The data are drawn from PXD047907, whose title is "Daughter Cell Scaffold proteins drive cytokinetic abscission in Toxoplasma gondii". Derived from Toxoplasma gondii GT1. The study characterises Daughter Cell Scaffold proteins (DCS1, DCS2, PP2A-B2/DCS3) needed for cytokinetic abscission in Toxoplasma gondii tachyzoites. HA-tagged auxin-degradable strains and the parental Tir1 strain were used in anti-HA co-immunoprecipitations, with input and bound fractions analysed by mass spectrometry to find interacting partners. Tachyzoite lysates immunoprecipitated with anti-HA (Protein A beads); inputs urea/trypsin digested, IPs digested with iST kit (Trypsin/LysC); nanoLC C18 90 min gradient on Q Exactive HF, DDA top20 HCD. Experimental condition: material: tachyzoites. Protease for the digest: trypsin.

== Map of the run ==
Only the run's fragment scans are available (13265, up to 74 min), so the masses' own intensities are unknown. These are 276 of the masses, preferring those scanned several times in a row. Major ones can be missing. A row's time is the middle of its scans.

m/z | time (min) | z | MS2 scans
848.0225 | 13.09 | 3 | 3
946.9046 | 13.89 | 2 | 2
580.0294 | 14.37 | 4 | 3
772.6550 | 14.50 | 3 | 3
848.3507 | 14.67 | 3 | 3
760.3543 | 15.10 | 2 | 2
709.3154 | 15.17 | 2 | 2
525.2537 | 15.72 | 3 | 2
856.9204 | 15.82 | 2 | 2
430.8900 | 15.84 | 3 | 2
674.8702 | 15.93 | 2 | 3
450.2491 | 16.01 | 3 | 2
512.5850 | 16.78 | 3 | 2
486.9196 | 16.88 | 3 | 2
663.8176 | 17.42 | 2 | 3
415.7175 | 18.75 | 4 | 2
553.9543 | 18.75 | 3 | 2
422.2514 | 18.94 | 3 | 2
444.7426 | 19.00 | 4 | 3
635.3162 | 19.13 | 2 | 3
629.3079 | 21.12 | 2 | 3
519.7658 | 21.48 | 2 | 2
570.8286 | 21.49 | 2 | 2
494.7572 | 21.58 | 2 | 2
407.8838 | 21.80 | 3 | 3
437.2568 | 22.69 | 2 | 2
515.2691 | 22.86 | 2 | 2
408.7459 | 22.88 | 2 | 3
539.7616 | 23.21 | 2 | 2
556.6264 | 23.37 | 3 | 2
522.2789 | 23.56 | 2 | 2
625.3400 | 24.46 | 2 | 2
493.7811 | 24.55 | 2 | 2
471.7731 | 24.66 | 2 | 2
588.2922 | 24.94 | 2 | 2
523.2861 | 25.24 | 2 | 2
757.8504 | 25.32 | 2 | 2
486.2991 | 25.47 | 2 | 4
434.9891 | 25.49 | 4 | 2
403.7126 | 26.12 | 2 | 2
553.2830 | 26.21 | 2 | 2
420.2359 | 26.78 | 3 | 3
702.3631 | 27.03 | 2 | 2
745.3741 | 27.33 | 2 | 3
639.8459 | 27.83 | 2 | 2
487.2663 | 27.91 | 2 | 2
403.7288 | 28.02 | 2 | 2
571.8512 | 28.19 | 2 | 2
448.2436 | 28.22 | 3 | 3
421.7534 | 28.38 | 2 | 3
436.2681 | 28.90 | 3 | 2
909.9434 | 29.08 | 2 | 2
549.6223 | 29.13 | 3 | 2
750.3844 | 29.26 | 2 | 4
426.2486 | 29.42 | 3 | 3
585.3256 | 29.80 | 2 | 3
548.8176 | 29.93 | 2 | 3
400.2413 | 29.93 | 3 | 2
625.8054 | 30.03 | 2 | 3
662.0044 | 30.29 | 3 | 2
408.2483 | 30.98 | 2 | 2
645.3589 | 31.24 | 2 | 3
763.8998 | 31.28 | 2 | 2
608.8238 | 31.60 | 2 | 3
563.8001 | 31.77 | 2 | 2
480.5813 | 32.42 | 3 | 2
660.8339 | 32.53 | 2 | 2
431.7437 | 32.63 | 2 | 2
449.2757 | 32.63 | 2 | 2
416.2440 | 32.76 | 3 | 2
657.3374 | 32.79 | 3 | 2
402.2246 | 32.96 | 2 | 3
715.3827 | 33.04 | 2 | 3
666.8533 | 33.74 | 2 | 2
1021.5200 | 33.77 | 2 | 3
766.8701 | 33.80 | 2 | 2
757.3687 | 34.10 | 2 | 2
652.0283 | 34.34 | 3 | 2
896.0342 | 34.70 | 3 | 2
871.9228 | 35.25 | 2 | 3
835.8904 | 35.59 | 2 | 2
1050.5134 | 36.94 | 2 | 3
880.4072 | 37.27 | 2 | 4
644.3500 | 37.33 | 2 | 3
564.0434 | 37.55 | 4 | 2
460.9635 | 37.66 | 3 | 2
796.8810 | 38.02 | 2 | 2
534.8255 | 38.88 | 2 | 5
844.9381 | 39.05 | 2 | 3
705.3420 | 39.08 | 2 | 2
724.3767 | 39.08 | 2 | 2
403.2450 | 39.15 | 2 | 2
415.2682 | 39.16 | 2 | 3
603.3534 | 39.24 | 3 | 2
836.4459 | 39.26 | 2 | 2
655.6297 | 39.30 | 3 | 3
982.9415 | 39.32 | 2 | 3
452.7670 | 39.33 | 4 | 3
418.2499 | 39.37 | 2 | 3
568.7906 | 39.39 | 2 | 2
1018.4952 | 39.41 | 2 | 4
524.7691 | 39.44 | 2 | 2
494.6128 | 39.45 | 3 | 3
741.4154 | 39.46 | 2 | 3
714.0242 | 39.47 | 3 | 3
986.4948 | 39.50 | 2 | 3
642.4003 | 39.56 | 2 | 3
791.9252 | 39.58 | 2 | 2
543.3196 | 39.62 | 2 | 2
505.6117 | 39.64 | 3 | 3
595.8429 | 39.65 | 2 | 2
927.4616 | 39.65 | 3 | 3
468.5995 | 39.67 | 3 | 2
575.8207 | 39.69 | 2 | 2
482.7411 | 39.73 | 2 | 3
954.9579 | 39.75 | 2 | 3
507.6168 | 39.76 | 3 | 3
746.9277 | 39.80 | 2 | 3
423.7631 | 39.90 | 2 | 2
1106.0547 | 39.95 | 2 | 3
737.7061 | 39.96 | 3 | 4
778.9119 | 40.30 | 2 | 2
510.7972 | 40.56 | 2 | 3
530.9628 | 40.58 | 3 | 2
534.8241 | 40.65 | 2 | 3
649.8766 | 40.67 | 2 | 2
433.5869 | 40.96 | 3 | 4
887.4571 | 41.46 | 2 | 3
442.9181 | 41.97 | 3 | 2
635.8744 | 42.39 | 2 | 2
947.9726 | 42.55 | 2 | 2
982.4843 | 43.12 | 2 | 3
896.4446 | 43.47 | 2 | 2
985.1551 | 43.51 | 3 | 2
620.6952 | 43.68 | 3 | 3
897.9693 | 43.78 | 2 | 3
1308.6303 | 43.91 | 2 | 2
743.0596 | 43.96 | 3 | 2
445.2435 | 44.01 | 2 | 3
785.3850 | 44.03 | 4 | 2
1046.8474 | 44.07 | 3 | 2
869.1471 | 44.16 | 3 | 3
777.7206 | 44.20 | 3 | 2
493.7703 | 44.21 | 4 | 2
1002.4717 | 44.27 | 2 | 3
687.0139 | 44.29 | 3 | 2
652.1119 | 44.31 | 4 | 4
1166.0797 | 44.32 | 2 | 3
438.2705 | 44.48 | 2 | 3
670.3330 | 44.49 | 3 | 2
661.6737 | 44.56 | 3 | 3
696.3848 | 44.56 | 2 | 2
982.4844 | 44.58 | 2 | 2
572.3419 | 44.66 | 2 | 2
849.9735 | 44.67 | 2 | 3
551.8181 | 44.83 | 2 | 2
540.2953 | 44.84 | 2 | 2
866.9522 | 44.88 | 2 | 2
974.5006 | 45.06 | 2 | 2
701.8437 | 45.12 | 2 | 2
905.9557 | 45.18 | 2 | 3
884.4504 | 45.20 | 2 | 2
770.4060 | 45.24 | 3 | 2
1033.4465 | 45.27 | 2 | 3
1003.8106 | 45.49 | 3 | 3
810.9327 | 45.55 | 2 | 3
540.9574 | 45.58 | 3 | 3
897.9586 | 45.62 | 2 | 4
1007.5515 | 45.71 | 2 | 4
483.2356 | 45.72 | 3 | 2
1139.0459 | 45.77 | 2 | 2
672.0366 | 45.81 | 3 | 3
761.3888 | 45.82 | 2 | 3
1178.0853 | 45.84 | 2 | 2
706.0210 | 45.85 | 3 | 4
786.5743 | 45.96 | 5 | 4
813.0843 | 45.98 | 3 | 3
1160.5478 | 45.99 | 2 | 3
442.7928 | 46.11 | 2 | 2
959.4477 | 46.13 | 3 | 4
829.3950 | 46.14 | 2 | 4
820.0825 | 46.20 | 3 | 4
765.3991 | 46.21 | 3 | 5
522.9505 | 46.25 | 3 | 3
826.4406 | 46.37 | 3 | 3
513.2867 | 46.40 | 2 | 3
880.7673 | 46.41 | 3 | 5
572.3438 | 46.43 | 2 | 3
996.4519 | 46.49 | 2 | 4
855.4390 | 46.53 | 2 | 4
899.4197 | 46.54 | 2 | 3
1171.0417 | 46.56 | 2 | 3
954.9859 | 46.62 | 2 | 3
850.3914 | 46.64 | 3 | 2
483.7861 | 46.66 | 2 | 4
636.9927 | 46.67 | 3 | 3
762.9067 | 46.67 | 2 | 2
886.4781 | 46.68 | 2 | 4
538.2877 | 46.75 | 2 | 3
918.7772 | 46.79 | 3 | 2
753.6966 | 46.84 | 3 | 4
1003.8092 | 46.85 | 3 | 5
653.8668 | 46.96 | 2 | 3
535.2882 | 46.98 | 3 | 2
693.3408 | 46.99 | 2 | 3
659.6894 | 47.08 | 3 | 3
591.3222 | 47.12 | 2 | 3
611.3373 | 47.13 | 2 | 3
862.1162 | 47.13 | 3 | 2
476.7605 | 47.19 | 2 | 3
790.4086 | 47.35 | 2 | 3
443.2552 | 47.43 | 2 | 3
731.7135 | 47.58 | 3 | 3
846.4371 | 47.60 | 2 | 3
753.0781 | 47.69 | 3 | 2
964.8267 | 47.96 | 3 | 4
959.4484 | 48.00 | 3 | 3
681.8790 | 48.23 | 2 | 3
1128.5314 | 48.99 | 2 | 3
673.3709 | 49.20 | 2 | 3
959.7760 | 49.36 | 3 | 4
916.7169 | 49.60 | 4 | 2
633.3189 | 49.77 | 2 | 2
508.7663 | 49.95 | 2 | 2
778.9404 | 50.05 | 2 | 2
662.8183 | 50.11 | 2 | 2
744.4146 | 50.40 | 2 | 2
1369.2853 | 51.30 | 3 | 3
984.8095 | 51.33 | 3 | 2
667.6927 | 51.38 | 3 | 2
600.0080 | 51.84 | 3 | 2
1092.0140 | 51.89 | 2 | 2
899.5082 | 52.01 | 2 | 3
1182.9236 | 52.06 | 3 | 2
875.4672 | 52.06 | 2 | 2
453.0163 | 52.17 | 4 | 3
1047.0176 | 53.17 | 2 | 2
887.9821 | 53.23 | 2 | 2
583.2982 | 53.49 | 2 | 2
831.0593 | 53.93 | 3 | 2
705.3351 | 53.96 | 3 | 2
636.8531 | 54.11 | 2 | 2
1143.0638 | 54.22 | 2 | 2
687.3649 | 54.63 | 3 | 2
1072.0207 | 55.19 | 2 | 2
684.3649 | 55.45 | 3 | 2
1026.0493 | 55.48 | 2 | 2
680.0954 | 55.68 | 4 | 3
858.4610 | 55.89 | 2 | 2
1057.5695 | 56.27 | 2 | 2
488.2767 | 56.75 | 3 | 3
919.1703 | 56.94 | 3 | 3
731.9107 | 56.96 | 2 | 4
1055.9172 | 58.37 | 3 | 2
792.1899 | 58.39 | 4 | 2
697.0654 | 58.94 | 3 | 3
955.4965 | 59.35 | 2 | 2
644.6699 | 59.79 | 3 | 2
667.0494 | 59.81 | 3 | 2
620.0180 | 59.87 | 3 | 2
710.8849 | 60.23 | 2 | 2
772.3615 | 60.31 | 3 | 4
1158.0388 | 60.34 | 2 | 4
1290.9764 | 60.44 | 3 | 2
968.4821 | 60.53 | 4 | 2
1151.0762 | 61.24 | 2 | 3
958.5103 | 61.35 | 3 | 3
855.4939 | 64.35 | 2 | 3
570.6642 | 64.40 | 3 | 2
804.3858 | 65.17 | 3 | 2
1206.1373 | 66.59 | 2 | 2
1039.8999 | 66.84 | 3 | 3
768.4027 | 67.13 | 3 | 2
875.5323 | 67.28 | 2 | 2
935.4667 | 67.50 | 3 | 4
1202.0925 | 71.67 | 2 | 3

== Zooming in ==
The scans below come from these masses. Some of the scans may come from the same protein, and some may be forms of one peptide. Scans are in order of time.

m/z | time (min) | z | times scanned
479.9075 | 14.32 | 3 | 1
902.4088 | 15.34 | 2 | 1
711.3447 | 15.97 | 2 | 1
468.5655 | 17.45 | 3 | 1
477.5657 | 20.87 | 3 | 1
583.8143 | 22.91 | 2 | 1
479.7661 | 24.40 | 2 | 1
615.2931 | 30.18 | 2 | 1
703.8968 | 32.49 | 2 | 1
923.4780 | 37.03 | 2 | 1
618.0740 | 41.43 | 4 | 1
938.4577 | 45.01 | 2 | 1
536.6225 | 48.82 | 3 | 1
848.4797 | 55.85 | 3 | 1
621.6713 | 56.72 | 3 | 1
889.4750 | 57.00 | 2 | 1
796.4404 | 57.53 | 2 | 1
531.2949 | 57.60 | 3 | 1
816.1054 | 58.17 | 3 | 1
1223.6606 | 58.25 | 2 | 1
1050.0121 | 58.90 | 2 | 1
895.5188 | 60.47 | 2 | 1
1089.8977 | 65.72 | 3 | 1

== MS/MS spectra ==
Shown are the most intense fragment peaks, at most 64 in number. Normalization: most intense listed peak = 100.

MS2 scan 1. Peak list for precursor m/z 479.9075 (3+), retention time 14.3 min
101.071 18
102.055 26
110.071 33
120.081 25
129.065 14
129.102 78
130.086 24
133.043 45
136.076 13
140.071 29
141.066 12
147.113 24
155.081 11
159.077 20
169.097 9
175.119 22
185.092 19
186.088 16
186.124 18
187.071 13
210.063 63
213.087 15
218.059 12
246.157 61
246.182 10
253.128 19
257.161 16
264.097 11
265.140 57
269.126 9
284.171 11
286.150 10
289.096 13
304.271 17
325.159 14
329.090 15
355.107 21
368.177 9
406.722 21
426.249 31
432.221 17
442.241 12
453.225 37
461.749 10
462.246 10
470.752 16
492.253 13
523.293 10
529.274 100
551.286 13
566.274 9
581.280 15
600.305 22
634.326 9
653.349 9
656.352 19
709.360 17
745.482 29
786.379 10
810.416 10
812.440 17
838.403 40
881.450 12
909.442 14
Top hit: ERPPATGEAPADAR
Est. probability: 0.99
Protein: inorganic diphosphatase (TGGT1_283830, S7W2U3)
Interpreted peaks: 102.055 a(1)+; 175.119 y(1)+; 246.157 y(2)+; 265.140 y(5)++; 269.126 b(2)-NH3+; 286.150 b(2)+; 432.221 y(4)+; 462.246 b(4)-H2O+; 529.274 y(5)+; 551.286 b(5)+; 600.305 y(6)+; 634.326 b(6)-H2O+; 709.360 b(7)+; 786.379 y(8)+; 838.403 b(8)+; 881.450 a(9)+; 909.442 b(9)+

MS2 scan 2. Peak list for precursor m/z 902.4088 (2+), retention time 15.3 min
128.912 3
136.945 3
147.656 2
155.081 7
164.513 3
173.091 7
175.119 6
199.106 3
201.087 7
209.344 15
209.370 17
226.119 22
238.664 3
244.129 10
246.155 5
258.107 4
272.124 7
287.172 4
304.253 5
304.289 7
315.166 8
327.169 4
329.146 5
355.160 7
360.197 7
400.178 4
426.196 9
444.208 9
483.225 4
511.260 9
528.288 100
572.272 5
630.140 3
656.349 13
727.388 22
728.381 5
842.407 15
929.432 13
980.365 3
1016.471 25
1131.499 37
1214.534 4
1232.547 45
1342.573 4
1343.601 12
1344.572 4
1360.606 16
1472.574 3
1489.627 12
Top hit: ATAAEQTDSSDAQPANAR
Est. probability: 0.99
Protein: HECT-domain (Ubiquitin-transferase) domain-containing protein (TGGT1_222430, S7W024)
Interpreted peaks: 155.081 b(2)-H2O+; 173.091 b(2)+; 175.119 y(1)+; 201.087 internal-AE; 226.119 b(3)-H2O+; 244.129 b(3)+; 246.155 y(2)+; 258.107 internal-EQ; 272.124 internal-AAE; 287.172 a(4)+; 315.166 b(4)+; 329.146 internal-AEQ; 360.197 y(3)+; 426.196 b(5)-H2O+; 444.208 b(5)+; 511.260 y(5)-NH3+; 528.288 y(5)+; 572.272 b(6)+; 656.349 y(6)+; 727.388 y(7)+; 842.407 y(8)+; 929.432 y(9)+; 1016.471 y(10)+; 1131.499 y(11)+; 1214.534 y(12)-H2O+; 1232.547 y(12)+; 1342.573 y(13)-H2O+; 1343.601 y(13)-NH3+; 1360.606 y(13)+; 1489.627 y(14)+

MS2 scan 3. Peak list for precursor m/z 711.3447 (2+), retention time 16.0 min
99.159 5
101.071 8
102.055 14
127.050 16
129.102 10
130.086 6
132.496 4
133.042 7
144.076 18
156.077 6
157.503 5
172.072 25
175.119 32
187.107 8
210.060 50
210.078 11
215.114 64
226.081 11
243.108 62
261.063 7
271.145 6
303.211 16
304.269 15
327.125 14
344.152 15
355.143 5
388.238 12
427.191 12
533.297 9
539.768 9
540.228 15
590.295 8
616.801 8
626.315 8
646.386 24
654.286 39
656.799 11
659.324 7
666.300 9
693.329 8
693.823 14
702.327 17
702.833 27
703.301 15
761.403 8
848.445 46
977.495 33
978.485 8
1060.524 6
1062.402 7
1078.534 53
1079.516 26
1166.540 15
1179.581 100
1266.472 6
Top hit: unknown

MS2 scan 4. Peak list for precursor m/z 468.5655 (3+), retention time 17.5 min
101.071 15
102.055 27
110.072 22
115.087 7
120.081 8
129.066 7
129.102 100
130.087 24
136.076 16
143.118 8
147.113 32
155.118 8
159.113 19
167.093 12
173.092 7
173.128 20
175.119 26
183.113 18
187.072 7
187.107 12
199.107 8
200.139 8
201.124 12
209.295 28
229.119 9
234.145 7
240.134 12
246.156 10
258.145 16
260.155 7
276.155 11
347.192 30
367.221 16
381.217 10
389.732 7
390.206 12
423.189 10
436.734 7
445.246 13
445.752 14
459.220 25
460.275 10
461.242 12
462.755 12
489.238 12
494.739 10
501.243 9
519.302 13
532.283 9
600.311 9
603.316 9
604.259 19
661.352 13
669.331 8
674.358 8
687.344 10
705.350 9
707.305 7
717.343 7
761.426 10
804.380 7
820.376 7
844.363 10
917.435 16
Top hit: QRESVSLDNEAR
Est. probability: 0.90
Protein: Transmembrane protein (TGGT1_269690, S7V563)
Interpreted peaks: 101.071 a(1)+; 102.055 imm(E); 175.119 y(1)+; 246.156 y(2)+; 489.238 y(4)+; 501.243 b(4)+; 600.311 b(5)+; 604.259 y(5)+; 669.331 b(6)-H2O+; 687.344 b(6)+; 717.343 y(6)+; 804.380 y(7)+

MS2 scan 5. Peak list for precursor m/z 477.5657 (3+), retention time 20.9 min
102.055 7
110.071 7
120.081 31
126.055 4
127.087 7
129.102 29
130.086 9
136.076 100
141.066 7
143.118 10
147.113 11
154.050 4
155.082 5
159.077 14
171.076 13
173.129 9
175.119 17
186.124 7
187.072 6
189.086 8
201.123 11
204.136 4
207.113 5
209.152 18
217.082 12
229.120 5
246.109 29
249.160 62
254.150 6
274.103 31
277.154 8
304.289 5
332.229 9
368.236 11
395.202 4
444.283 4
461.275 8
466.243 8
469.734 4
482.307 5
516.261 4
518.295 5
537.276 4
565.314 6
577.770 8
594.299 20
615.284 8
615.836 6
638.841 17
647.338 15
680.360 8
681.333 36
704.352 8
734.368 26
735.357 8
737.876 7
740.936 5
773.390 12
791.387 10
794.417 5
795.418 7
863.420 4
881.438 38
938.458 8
Top hit: not identified

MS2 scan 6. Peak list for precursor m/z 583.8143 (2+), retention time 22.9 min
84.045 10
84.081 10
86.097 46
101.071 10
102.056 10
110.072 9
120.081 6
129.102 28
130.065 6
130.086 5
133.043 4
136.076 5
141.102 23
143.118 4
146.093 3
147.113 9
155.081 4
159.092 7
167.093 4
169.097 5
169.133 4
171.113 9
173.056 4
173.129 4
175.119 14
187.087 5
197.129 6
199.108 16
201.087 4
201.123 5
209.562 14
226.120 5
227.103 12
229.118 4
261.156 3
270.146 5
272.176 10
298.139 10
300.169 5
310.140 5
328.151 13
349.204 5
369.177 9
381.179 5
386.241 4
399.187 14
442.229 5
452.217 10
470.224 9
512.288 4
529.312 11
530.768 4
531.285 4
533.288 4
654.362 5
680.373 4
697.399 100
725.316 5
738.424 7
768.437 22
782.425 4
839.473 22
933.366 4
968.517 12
Top hit: TPEAAPAPGSLR
Est. probability: 0.99
Protein: DnaJ domain-containing protein (TGGT1_285268, S7W2Z3)
Interpreted peaks: 84.045 imm(E-H2O); 86.097 imm(L/I); 102.056 imm(E); 141.102 internal-AP-CO; 155.081 internal-PG; 169.097 internal-AP; 171.113 a(2)+; 173.129 internal-SL-CO; 175.119 y(1)+; 199.108 b(2)+; 201.087 internal-EA; 201.123 internal-SL; 226.120 internal-APG; 227.103 internal-PE; 298.139 internal-PEA; 310.140 b(3)-H2O+; 328.151 b(3)+; 349.204 y(7)++; 369.177 internal-PEAA; 381.179 b(4)-H2O+; 399.187 b(4)+; 442.229 a(5)+; 452.217 b(5)-H2O+; 470.224 b(5)+; 512.288 y(5)-NH3+; 529.312 y(5)+; 533.288 y(11)++; 680.373 y(7)-NH3+; 697.399 y(7)+; 768.437 y(8)+; 839.473 y(9)+; 968.517 y(10)+

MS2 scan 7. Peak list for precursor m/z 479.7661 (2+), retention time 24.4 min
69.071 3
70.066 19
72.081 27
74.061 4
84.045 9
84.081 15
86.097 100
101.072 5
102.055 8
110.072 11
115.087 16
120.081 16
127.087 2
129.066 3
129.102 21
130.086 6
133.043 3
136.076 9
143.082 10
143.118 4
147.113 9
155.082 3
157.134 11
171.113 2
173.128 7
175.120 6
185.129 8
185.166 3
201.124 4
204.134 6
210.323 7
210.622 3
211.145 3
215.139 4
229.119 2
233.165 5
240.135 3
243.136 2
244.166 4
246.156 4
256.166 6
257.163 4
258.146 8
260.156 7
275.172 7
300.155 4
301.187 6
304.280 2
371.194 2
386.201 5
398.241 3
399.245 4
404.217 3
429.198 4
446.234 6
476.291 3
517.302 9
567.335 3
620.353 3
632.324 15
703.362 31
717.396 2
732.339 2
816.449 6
Top hit: AAIADLEQK
Est. probability: 0.99
Protein: Transmembrane protein (TGGT1_269690, S7V563)
Interpreted peaks: 84.045 imm(E-H2O); 84.081 imm(K-NH3); 86.097 imm(L/I); 101.072 imm(Q); 102.055 imm(E); 115.087 a(2)+; 129.102 y(1)-H2O+; 130.086 y(1)-NH3+; 143.082 b(2)+; 147.113 y(1)+; 157.134 internal-AI-CO; 185.129 internal-AI; 201.124 internal-DL-CO; 215.139 internal-LE-CO; 229.119 internal-DL; 243.136 internal-LE; 256.166 b(3)+; 257.163 y(2)-H2O+; 258.146 y(2)-NH3+; 275.172 y(2)+; 300.155 internal-IAD; 371.194 internal-LEQ; 386.201 y(3)-H2O+; 404.217 y(3)+; 429.198 internal-ADLE; 517.302 y(4)+; 632.324 y(5)+; 703.362 y(6)+; 816.449 y(7)+

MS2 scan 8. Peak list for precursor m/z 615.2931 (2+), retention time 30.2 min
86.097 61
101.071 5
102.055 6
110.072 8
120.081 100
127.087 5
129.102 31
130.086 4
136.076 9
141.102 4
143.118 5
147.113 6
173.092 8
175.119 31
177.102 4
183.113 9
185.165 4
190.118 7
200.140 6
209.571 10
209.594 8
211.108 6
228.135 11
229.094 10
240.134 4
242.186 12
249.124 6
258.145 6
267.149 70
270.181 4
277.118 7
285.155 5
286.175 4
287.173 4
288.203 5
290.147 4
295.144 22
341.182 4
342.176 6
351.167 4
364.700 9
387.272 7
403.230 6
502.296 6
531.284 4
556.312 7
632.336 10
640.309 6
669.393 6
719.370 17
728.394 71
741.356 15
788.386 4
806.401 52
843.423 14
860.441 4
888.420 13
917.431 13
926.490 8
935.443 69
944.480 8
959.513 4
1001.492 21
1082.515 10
Top hit: FFESSTQLDR
Est. probability: 0.99
Protein: Transmembrane protein (TGGT1_269690, S7V563)
Interpreted peaks: 86.097 imm(L/I); 101.071 imm(Q); 102.055 imm(E); 120.081 imm(F); 175.119 y(1)+; 249.124 internal-FE-CO; 267.149 a(2)+; 277.118 internal-FE; 290.147 y(2)+; 295.144 b(2)+; 403.230 y(3)+; 531.284 y(4)+; 632.336 y(5)+; 719.370 y(6)+; 788.386 y(7)-H2O+; 806.401 y(7)+; 917.431 y(8)-H2O+; 935.443 y(8)+; 1082.515 y(9)+

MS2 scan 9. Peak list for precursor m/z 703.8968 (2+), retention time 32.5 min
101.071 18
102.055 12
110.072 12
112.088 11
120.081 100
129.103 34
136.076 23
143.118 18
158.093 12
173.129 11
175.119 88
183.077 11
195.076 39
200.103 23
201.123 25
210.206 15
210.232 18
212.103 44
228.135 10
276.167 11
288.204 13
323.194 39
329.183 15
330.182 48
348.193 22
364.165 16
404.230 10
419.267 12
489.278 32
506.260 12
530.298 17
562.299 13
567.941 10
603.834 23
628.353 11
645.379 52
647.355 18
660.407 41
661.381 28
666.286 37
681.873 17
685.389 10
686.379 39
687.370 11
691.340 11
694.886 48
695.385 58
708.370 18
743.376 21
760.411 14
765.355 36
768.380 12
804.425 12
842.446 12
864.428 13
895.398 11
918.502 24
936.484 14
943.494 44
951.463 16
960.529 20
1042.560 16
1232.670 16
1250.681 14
Top hit: LSFVTVDSNLRR
Est. probability: 0.95
Protein: Alpha-2-macroglobulin (A2M, Q7SIH1, Bos taurus), a common contaminant
Interpreted peaks: 112.088 imm(R-NH3); 120.081 imm(F); 158.093 y(1)-NH3+; 173.129 a(2)+; 175.119 y(1)+; 201.123 b(2)+; 228.135 internal-NL; 330.182 b(3)-H2O+; 348.193 b(3)+; 530.298 y(9)++; 603.834 y(10)++; 628.353 y(5)-NH3+; 645.379 y(5)+; 647.355 y(11)++; 694.886 prec-H2O++; 695.385 prec-NH3++; 743.376 y(6)-NH3+; 760.411 y(6)+; 842.446 y(7)-NH3+; 943.494 y(8)-NH3+; 960.529 y(8)+; 1042.560 y(9)-NH3+; 1232.670 b(11)+

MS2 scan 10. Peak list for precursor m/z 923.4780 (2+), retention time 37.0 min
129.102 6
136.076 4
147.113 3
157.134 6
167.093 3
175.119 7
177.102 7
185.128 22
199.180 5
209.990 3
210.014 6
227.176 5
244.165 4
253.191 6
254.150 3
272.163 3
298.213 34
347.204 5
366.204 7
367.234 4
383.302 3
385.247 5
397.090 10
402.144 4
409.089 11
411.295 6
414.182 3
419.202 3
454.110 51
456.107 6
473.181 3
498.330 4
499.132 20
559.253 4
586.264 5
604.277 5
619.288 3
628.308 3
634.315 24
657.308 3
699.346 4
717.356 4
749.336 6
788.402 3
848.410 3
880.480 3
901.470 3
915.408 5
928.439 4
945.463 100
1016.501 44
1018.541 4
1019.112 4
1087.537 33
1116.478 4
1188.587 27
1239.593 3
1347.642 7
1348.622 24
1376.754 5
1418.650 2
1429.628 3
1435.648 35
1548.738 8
Top hit: ALLLSC[+57.0215]TAAPVDSAETAR
Est. probability: 0.99
Protein: HECT-domain (Ubiquitin-transferase) domain-containing protein (TGGT1_222430, S7W024)
Interpreted peaks: 157.134 a(2)+; 175.119 y(1)+; 185.128 b(2)+; 199.180 internal-LL-CO; 227.176 internal-LL; 298.213 b(3)+; 347.204 y(3)+; 383.302 a(4)+; 411.295 b(4)+; 498.330 b(5)+; 634.315 y(6)+; 749.336 y(7)+; 848.410 y(8)+; 928.439 y(9)-NH3+; 945.463 y(9)+; 1016.501 y(10)+; 1087.537 y(11)+; 1188.587 y(12)+; 1348.622 y(13)+; 1435.648 y(14)+; 1548.738 y(15)+

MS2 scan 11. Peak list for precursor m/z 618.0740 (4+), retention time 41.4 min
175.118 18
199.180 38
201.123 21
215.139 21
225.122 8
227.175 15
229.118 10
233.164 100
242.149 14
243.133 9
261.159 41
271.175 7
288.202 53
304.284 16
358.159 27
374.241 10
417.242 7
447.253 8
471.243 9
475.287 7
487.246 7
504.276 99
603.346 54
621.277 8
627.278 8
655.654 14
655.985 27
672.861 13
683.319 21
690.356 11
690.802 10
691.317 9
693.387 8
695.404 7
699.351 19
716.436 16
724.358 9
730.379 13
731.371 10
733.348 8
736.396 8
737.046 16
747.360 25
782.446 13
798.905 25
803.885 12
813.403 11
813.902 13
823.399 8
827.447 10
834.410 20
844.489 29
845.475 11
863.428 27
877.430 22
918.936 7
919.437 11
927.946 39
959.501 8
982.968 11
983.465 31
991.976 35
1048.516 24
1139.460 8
Top hit: FLLLQEEHDRQTDQLVSELR
Est. probability: 0.99
Protein: Transmembrane protein (TGGT1_269690, S7V563)
Interpreted peaks: 175.118 y(1)+; 199.180 internal-LL-CO; 215.139 internal-EL-CO; 225.122 internal-EL-H2O; 227.175 internal-LL; 233.164 a(2)+; 242.149 internal-LQ; 243.133 internal-EL; 261.159 b(2)+; 271.175 y(2)-NH3+; 288.202 y(2)+; 374.241 b(3)+; 417.242 y(3)+; 487.246 y(12)+++; 504.276 y(4)+; 603.346 y(5)+; 672.861 y(11)++; 699.351 y(17)+++; 716.436 y(6)+; 730.379 y(12)++; 737.046 y(18)+++; 747.360 b(12)-NH3++; 798.905 y(13)++; 813.403 b(13)++; 813.902 b(13)++ isotope; 827.447 y(7)-NH3+; 844.489 y(7)+; 863.428 y(14)++; 877.430 b(14)++; 918.936 y(15)-H2O++; 919.437 y(15)-NH3++; 927.946 y(15)++; 959.501 y(8)+; 982.968 y(16)-H2O++; 983.465 y(16)-NH3++; 991.976 y(16)++; 1048.516 y(17)++

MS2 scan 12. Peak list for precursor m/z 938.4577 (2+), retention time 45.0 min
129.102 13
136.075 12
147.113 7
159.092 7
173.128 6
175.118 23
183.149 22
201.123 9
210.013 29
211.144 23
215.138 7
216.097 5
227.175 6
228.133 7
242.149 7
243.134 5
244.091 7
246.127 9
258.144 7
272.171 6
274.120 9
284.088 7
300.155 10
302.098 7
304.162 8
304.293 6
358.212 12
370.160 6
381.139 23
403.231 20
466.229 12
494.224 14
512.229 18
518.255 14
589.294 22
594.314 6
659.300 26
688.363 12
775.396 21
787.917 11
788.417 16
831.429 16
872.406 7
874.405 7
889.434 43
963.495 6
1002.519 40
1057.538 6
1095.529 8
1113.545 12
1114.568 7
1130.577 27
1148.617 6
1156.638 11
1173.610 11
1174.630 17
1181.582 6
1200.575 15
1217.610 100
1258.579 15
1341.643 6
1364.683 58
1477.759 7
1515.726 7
Top hit: EGDPLFSQLNSVADVER
Est. probability: 0.99
Protein: inorganic diphosphatase (TGGT1_283830, S7W2U3)
Interpreted peaks: 175.118 y(1)+; 183.149 internal-PL-CO; 211.144 internal-PL; 216.097 internal-SQ; 228.133 internal-LN; 242.149 internal-QL; 258.144 internal-SVA; 284.088 b(3)-H2O+; 302.098 b(3)+; 304.162 y(2)+; 358.212 internal-PLF; 381.139 b(4)-H2O+; 403.231 y(3)+; 494.224 b(5)-H2O+; 512.229 b(5)+; 518.255 y(4)+; 589.294 y(5)+; 659.300 b(6)+; 688.363 y(6)+; 775.396 y(7)+; 787.917 y(14)++; 788.417 y(14)++ isotope; 872.406 y(8)-NH3+; 874.405 b(8)+; 889.434 y(8)+; 1002.519 y(9)+; 1113.545 y(10)-NH3+; 1130.577 y(10)+; 1200.575 y(11)-NH3+; 1217.610 y(11)+; 1341.643 b(13)-NH3+; 1364.683 y(12)+; 1477.759 y(13)+

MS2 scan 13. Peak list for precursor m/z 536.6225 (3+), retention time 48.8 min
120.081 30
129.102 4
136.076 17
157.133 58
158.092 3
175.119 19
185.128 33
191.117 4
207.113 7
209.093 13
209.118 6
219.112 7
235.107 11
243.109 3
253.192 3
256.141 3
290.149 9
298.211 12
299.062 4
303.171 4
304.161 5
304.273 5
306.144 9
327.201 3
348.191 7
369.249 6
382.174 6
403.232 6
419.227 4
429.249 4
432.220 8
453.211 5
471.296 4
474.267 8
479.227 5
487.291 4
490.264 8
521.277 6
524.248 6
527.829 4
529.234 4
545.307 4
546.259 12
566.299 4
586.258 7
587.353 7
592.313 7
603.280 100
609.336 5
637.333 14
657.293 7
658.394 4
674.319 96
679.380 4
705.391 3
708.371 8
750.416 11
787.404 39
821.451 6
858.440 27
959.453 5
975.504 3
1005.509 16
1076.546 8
Top hit: ALLAYAFALAGNQER
Est. probability: 0.99
Protein: Alpha-2-macroglobulin (A2M, Q7SIH1, Bos taurus), a common contaminant
Interpreted peaks: 120.081 imm(F); 136.076 imm(Y); 157.133 a(2)+; 158.092 y(1)-NH3+; 175.119 y(1)+; 185.128 b(2)+; 191.117 internal-AF-CO; 207.113 internal-AY-CO; 219.112 internal-AF; 235.107 internal-AY; 243.109 internal-NQ; 290.149 internal-AFA; 298.211 b(3)+; 304.161 y(2)+; 306.144 internal-AYA; 348.191 internal-LAY; 369.249 b(4)+; 382.174 internal-YAF; 403.232 internal-AFAL; 419.227 internal-LAYA; 432.220 y(3)+; 453.211 internal-AYAF; 529.234 y(4)-NH3+; 546.259 y(4)+; 586.258 y(5)-NH3+; 603.280 y(5)+; 657.293 y(6)-NH3+; 674.319 y(6)+; 750.416 b(7)+; 787.404 y(7)+; 821.451 b(8)+; 858.440 y(8)+; 1005.509 y(9)+; 1076.546 y(10)+

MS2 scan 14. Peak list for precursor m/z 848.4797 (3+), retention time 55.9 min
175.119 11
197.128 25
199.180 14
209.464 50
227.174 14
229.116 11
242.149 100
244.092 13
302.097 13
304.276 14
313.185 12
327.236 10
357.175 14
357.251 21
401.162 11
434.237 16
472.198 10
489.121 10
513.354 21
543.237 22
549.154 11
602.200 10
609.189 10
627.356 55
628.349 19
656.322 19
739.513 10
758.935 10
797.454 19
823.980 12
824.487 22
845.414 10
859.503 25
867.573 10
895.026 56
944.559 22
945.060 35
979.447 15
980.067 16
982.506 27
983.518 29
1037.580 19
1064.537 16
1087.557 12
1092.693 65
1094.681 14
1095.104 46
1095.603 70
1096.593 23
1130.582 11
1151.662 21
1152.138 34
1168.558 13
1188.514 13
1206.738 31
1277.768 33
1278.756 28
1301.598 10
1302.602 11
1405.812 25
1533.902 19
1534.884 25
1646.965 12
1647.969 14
Top hit: GALLDDAVAALQQANPQQLLRPLK
Est. probability: 0.99
Protein: HECT-domain (Ubiquitin-transferase) domain-containing protein (TGGT1_222430, S7W024)
Interpreted peaks: 199.180 internal-LL-CO; 227.174 internal-LL; 229.116 internal-LD; 242.149 b(3)+; 302.097 internal-DDA; 313.185 internal-ALQ; 357.175 internal-DAVA; 357.251 y(3)+; 513.354 y(4)+; 656.322 b(7)+; 739.513 y(6)+; 758.935 y(13)-NH3++; 823.980 y(14)++; 824.487 y(14)++ isotope; 859.503 y(15)++; 867.573 y(7)+; 895.026 y(16)++; 944.559 y(17)++; 945.060 y(17)++ isotope; 980.067 y(18)++; 1037.580 y(19)++; 1092.693 y(9)+; 1095.104 y(20)++; 1095.603 y(20)++ isotope; 1151.662 y(21)++; 1206.738 y(10)+; 1277.768 y(11)+; 1405.812 y(12)+; 1533.902 y(13)+; 1646.965 y(14)+; 1647.969 y(14)+ isotope

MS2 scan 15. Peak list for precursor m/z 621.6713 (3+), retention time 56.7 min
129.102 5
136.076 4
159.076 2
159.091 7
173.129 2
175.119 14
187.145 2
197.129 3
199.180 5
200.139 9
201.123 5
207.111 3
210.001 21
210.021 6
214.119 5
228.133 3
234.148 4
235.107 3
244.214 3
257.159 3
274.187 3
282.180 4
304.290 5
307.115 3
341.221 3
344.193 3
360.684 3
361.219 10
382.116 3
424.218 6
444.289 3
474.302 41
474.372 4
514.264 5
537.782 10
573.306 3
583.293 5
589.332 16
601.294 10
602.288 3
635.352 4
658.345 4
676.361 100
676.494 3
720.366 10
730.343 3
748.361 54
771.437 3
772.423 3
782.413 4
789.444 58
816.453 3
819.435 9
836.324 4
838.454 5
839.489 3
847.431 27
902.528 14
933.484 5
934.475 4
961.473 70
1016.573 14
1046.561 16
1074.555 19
Top hit: DRLESFVNLLSDLSVR
Est. probability: 0.99
Protein: Transmembrane protein (TGGT1_269690, S7V563)
Interpreted peaks: 173.129 internal-LS-CO; 175.119 y(1)+; 200.139 internal-NL-CO; 201.123 internal-LS; 207.111 internal-SF-CO; 214.119 internal-VN; 228.133 internal-NL; 235.107 internal-SF; 257.159 y(2)-NH3+; 274.187 y(2)+; 341.221 internal-NLL; 344.193 y(3)-NH3+; 361.219 y(3)+; 424.218 b(7)++; 474.302 y(4)+; 514.264 b(4)+; 537.782 b(9)++; 589.332 y(5)+; 601.294 b(5)+; 658.345 y(6)-H2O+; 676.361 y(6)+; 720.366 a(6)+; 748.361 b(6)+; 771.437 y(7)-H2O+; 772.423 y(7)-NH3+; 789.444 y(7)+; 819.435 a(7)+; 847.431 b(7)+; 902.528 y(8)+; 933.484 a(8)+; 961.473 b(8)+; 1016.573 y(9)+; 1046.561 a(9)+; 1074.555 b(9)+

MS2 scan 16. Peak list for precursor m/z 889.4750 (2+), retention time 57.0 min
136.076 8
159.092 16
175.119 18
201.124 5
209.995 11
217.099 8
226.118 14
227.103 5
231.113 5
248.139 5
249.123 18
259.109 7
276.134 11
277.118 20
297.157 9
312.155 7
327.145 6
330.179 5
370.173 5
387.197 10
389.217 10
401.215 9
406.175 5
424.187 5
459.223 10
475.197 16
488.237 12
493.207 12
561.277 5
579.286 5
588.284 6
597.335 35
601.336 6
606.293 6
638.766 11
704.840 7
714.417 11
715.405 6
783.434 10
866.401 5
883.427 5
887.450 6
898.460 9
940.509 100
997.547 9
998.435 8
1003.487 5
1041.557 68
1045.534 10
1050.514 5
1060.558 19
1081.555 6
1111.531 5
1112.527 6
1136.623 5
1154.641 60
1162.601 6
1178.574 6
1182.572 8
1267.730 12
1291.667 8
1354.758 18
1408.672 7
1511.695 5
Top hit: EFFSLLTPELLSPER
Est. probability: 0.99
Protein: HECT-domain (Ubiquitin-transferase) domain-containing protein (TGGT1_222430, S7W024)
Interpreted peaks: 175.119 y(1)+; 201.124 internal-SL; 227.103 internal-PE; 249.123 a(2)+; 259.109 b(2)-H2O+; 277.118 b(2)+; 401.215 y(3)+; 406.175 b(3)-H2O+; 424.187 b(3)+; 493.207 b(4)-H2O+; 601.336 y(5)+; 606.293 b(5)-H2O+; 714.417 y(6)+; 940.509 y(8)+; 1041.557 y(9)+; 1136.623 y(10)-H2O+; 1154.641 y(10)+; 1267.730 y(11)+; 1354.758 y(12)+
Looks chimeric with: ASWYGTDRPSLFELFDSVPLPDR [z=3] - 387.197 y(3)+; 597.335 y(5)+; 783.434 y(7)+; 898.460 y(8)+; 1045.534 y(9)+

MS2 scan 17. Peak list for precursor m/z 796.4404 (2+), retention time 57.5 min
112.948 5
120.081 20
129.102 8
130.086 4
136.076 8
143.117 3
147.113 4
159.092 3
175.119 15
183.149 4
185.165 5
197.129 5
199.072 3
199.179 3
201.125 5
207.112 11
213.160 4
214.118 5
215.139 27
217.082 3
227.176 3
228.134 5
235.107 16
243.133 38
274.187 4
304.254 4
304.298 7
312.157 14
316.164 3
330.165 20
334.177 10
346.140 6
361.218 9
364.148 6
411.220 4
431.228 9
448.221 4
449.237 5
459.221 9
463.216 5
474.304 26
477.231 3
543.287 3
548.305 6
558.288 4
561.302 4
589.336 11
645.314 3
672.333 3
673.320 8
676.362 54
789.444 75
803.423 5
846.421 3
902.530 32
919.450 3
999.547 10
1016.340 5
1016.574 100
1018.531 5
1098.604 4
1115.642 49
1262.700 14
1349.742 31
Relative to scan 15, the neutral mass is about 271.13 Da lighter. The peaks in common include scan 15's y(2)+, y(3)+, y(4)+, y(5)+, y(6)+, y(7)+, y(8)+ and y(9)+. Moved by the same mass: scan 15's b(4)+ to 243.133 (b(2)+ here), b(5)+ to 330.165 (b(3)+ here), b(6)+ to 477.231 (b(4)+ here), b(9)+ to 803.423 (b(7)+ here).
Top hit: LESFVNLLSDLSVR
Est. probability: 0.99
Protein: Transmembrane protein (TGGT1_269690, S7V563)
Interpreted peaks: 120.081 imm(F); 175.119 y(1)+; 199.072 internal-ES-H2O; 199.179 internal-LL-CO; 201.125 internal-LS; 207.112 internal-SF-CO; 214.118 internal-VN; 215.139 a(2)+; 217.082 internal-ES; 227.176 internal-LL; 228.134 internal-NL; 235.107 internal-SF; 243.133 b(2)+; 274.187 y(2)+; 312.157 b(3)-H2O+; 316.164 internal-SFV-H2O; 330.165 b(3)+; 334.177 internal-SFV; 346.140 internal-ESF-H2O; 361.218 y(3)+; 364.148 internal-ESF; 448.221 internal-SFVN; 449.237 a(4)+; 459.221 b(4)-H2O+; 463.216 internal-ESFV; 474.304 y(4)+; 477.231 b(4)+; 558.288 b(5)-H2O+; 589.336 y(5)+; 672.333 b(6)-H2O+; 673.320 b(6)-NH3+; 676.362 y(6)+; 789.444 y(7)+; 803.423 b(7)+; 902.530 y(8)+; 999.547 y(9)-NH3+; 1016.574 y(9)+; 1098.604 y(10)-NH3+; 1115.642 y(10)+; 1262.700 y(11)+; 1349.742 y(12)+

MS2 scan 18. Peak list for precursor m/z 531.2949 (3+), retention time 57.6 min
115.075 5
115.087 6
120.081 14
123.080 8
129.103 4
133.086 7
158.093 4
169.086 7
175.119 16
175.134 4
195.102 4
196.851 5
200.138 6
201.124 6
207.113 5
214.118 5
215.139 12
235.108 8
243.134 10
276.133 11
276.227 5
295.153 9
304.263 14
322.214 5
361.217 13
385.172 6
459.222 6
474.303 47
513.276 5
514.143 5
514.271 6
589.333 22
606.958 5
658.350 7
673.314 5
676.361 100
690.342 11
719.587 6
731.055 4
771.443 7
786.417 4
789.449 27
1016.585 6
The same neutral mass as scan 17, in a different charge state and at about the same time. Recurring here: scan 17's b(2)+, y(1)+, y(3)+, y(4)+, y(5)+, y(6)+, y(7)+ and y(9)+.
Top hit: LESFVNLLSDLSVR
Est. probability: 0.99
Protein: Transmembrane protein (TGGT1_269690, S7V563)
Interpreted peaks: 120.081 imm(F); 158.093 y(1)-NH3+; 175.119 y(1)+; 201.124 internal-LS; 207.113 internal-SF-CO; 214.118 internal-VN; 215.139 a(2)+; 235.108 internal-SF; 243.134 b(2)+; 361.217 y(3)+; 459.222 b(4)-H2O+; 474.303 y(4)+; 589.333 y(5)+; 658.350 y(6)-H2O+; 673.314 b(6)-NH3+; 676.361 y(6)+; 690.342 b(6)+; 771.443 y(7)-H2O+; 786.417 b(7)-NH3+; 789.449 y(7)+; 1016.585 y(9)+

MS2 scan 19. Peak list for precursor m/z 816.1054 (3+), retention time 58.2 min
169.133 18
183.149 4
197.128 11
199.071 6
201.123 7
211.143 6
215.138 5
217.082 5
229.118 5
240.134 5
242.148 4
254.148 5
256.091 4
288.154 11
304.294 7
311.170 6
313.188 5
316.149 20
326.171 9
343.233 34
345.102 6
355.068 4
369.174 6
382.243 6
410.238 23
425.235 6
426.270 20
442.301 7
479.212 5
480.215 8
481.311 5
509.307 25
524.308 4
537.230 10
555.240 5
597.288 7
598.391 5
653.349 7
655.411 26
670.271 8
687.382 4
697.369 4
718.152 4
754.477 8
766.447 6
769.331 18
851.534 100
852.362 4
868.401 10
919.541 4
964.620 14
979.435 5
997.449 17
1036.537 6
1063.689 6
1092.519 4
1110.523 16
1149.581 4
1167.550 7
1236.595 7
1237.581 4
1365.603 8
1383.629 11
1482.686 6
Top hit: GDGDPLDVVEIGSEVLPVGGVVPVK
Est. probability: 0.99
Protein: inorganic diphosphatase (TGGT1_283830, S7W2U3)
Interpreted peaks: 169.133 internal-PV-CO; 183.149 internal-PL-CO; 197.128 internal-PV; 199.071 internal-SE-H2O; 201.123 internal-LD-CO; 211.143 internal-PL; 217.082 internal-SE; 229.118 internal-LD; 254.148 internal-PVG; 311.170 internal-PVGG; 313.188 internal-VGGV; 316.149 internal-SEV; 326.171 internal-DPL; 343.233 y(3)+; 345.102 b(4)+; 410.238 internal-PVGGV; 425.235 internal-PLDV; 426.270 y(9)++; 442.301 y(4)+; 509.307 internal-PVGGVV; 524.308 internal-PLDVV; 537.230 b(6)-H2O+; 555.240 b(6)+; 598.391 y(6)+; 653.349 internal-PLDVVE; 655.411 y(7)+; 670.271 b(7)+; 754.477 y(8)+; 769.331 b(8)+; 851.534 y(9)+; 868.401 b(9)+; 964.620 y(10)+; 979.435 b(10)-H2O+; 997.449 b(10)+; 1063.689 y(11)+; 1092.519 b(11)-H2O+; 1110.523 b(11)+; 1167.550 b(12)+; 1365.603 b(14)-H2O+; 1383.629 b(14)+; 1482.686 b(15)+

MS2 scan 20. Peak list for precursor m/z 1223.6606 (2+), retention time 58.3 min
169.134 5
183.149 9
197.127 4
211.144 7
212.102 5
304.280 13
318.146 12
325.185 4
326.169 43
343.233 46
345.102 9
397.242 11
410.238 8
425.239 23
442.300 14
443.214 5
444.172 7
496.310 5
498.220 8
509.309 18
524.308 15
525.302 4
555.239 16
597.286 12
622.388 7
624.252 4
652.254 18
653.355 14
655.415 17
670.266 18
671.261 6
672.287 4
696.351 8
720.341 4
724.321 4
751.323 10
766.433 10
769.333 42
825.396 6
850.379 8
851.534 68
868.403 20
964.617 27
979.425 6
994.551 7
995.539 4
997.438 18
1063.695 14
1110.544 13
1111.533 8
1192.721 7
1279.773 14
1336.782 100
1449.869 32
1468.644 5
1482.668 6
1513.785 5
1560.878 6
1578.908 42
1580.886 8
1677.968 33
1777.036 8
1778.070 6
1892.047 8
Same neutral mass as scan 19, at another charge and at about the same time. Shared peaks include scan 19's b(11)+, b(15)+, y(3)+, y(4)+, y(7)+, y(9)+, y(10)+ and y(11)+.
Top hit: GDGDPLDVVEIGSEVLPVGGVVPVK
Est. probability: 0.99
Protein: inorganic diphosphatase (TGGT1_283830, S7W2U3)
Interpreted peaks: 169.134 internal-PV-CO; 183.149 internal-PL-CO; 197.127 internal-PV; 211.144 internal-PL; 326.169 internal-DPL; 343.233 y(3)+; 345.102 b(4)+; 410.238 internal-PVGGV; 425.239 internal-PLDV; 442.300 y(4)+; 443.214 internal-DVVE; 509.309 internal-PVGGVV; 524.308 internal-PLDVV; 555.239 b(6)+; 652.254 b(7)-H2O+; 655.415 y(7)+; 670.266 b(7)+; 751.323 b(8)-H2O+; 769.333 b(8)+; 850.379 b(9)-H2O+; 851.534 y(9)+; 868.403 b(9)+; 964.617 y(10)+; 979.425 b(10)-H2O+; 994.551 y(20)-NH3++; 997.438 b(10)+; 1063.695 y(11)+; 1110.544 b(11)+; 1192.721 y(12)+; 1279.773 y(13)+; 1336.782 y(14)+; 1449.869 y(15)+; 1482.668 b(15)+; 1560.878 y(16)-H2O+; 1578.908 y(16)+; 1677.968 y(17)+; 1777.036 y(18)+; 1892.047 y(19)+

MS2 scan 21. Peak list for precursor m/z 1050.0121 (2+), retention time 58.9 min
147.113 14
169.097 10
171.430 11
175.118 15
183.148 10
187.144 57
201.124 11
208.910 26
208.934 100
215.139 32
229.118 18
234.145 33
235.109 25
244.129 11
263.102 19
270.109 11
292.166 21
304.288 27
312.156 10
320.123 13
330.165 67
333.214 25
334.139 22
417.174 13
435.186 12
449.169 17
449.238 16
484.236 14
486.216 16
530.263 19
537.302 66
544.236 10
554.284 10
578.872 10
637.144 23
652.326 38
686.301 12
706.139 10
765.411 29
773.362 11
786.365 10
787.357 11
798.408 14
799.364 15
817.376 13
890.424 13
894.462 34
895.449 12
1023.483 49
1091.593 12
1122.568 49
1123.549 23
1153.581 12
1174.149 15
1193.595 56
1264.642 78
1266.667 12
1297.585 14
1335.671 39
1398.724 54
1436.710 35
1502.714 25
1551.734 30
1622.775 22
Top hit: unidentified

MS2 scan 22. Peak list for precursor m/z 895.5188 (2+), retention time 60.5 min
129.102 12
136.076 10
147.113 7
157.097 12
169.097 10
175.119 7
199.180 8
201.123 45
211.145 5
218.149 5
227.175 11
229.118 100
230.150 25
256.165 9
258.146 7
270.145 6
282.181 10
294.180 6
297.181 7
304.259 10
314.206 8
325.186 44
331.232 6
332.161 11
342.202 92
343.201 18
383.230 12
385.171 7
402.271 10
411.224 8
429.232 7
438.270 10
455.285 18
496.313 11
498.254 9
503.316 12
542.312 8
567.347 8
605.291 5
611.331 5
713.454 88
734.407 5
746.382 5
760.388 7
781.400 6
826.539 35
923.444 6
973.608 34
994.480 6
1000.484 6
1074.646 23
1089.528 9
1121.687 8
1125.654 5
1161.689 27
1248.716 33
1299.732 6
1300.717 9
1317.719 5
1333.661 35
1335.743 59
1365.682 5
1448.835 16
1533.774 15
Top hit: DLLLSSSTFLPLTALAK
Est. probability: 0.99
Protein: HECT-domain (Ubiquitin-transferase) domain-containing protein (TGGT1_222430, S7W024)
Interpreted peaks: 129.102 y(1)-H2O+; 147.113 y(1)+; 199.180 internal-LL-CO; 201.123 a(2)+; 211.145 internal-LP; 218.149 y(2)+; 227.175 internal-LL; 229.118 b(2)+; 256.165 internal-ALA; 314.206 a(3)+; 331.232 y(3)+; 342.202 b(3)+; 383.230 internal-PLTA; 402.271 y(4)+; 455.285 b(4)+; 496.313 internal-PLTAL; 503.316 y(5)+; 542.312 b(5)+; 567.347 internal-PLTALA; 611.331 b(6)-H2O+; 713.454 y(7)+; 826.539 y(8)+; 973.608 y(9)+; 1074.646 y(10)+; 1161.689 y(11)+; 1248.716 y(12)+; 1317.719 y(13)-H2O+; 1335.743 y(13)+; 1448.835 y(14)+

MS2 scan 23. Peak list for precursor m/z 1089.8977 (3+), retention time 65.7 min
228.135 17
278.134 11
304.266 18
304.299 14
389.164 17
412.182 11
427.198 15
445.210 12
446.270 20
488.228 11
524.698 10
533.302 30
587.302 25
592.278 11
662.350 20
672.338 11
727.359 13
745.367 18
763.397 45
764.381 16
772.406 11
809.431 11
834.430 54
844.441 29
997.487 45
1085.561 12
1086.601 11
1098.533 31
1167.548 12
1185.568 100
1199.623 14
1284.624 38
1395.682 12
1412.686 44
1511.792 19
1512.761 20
Top hit: TTGEVVSAVLQNPEAFLVQVSTYATESGTLR
Est. probability: 0.99
Protein: Transmembrane protein (TGGT1_269690, S7V563)
Interpreted peaks: 228.135 internal-VQ; 389.164 b(4)+; 412.182 internal-NPEA; 446.270 y(4)+; 488.228 b(5)+; 533.302 y(5)+; 587.302 b(6)+; 662.350 y(6)+; 727.359 b(8)-H2O+; 745.367 b(8)+; 763.397 y(7)+; 834.430 y(8)+; 844.441 b(9)+; 997.487 y(9)+; 1085.561 b(11)+; 1098.533 y(10)+; 1167.548 y(11)-H2O+; 1185.568 y(11)+; 1199.623 b(12)+; 1284.624 y(12)+; 1395.682 y(13)-NH3+; 1412.686 y(13)+; 1511.792 y(14)+

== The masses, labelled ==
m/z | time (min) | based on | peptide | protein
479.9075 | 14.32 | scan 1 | ERPPATGEAPADAR | inorganic diphosphatase (S7W2U3)
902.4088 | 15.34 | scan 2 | ATAAEQTDSSDAQPANAR | HECT-domain (Ubiquitin-transferase) domain-containing protein (S7W024)
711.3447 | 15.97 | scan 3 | unknown | -
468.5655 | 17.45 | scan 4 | QRESVSLDNEAR | Transmembrane protein (S7V563)
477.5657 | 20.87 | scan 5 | unknown | -
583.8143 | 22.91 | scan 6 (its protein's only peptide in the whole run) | TPEAAPAPGSLR | DnaJ domain-containing protein (S7W2Z3) (rests on one peptide)
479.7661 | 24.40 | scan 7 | AAIADLEQK | Transmembrane protein (S7V563)
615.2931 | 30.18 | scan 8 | FFESSTQLDR | Transmembrane protein (S7V563)
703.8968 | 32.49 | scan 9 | LSFVTVDSNLRR | A2M of Bos taurus, a contaminant
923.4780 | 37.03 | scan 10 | ALLLSC[+57.0215]TAAPVDSAETAR | HECT-domain (Ubiquitin-transferase) domain-containing protein (S7W024)
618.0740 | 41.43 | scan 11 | FLLLQEEHDRQTDQLVSELR | Transmembrane protein (S7V563)
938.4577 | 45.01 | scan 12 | EGDPLFSQLNSVADVER | inorganic diphosphatase (S7W2U3)
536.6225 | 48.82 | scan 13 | ALLAYAFALAGNQER | A2M of Bos taurus, a contaminant
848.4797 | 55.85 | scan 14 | GALLDDAVAALQQANPQQLLRPLK | HECT-domain (Ubiquitin-transferase) domain-containing protein (S7W024)
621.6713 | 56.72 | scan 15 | DRLESFVNLLSDLSVR | Transmembrane protein (S7V563)
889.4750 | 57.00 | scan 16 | EFFSLLTPELLSPER | HECT-domain (Ubiquitin-transferase) domain-containing protein (S7W024)
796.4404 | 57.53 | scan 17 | LESFVNLLSDLSVR | Transmembrane protein (S7V563)
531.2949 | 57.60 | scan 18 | LESFVNLLSDLSVR | Transmembrane protein (S7V563)
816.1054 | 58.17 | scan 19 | GDGDPLDVVEIGSEVLPVGGVVPVK | inorganic diphosphatase (S7W2U3)
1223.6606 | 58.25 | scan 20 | GDGDPLDVVEIGSEVLPVGGVVPVK | inorganic diphosphatase (S7W2U3)
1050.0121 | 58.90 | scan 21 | unknown | -
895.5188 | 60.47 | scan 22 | DLLLSSSTFLPLTALAK | HECT-domain (Ubiquitin-transferase) domain-containing protein (S7W024)
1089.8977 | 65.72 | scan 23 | TTGEVVSAVLQNPEAFLVQVSTYATESGTLR | Transmembrane protein (S7V563)

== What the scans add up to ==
- Scans 1, 12, 19 and 20: 3 peptides of inorganic diphosphatase (TGGT1_283830, S7W2U3). These scans cover residues 306-330, 352-368 and 462-475 of its 498 residues.
- Scans 2, 10, 14, 16 and 22: 5 peptides of HECT-domain (Ubiquitin-transferase) domain-containing protein (TGGT1_222430, S7W024). These scans cover residues 235-251, 792-809, 876-893, 1004-1027 and 1044-1058 of its 1351 residues.
- Scans 4, 7, 8, 11, 15, 17, 18 and 23: 7 peptides of Transmembrane protein (TGGT1_269690, S7V563). These scans cover residues 217-236, 385-400, 458-498, 698-706 and 725-736 of its 865 residues.
- Scans 9 and 13: 2 peptides of Alpha-2-macroglobulin (A2M, Q7SIH1, Bos taurus), a common contaminant. These scans cover residues 350-361 and 1185-1199 of its 1510 residues.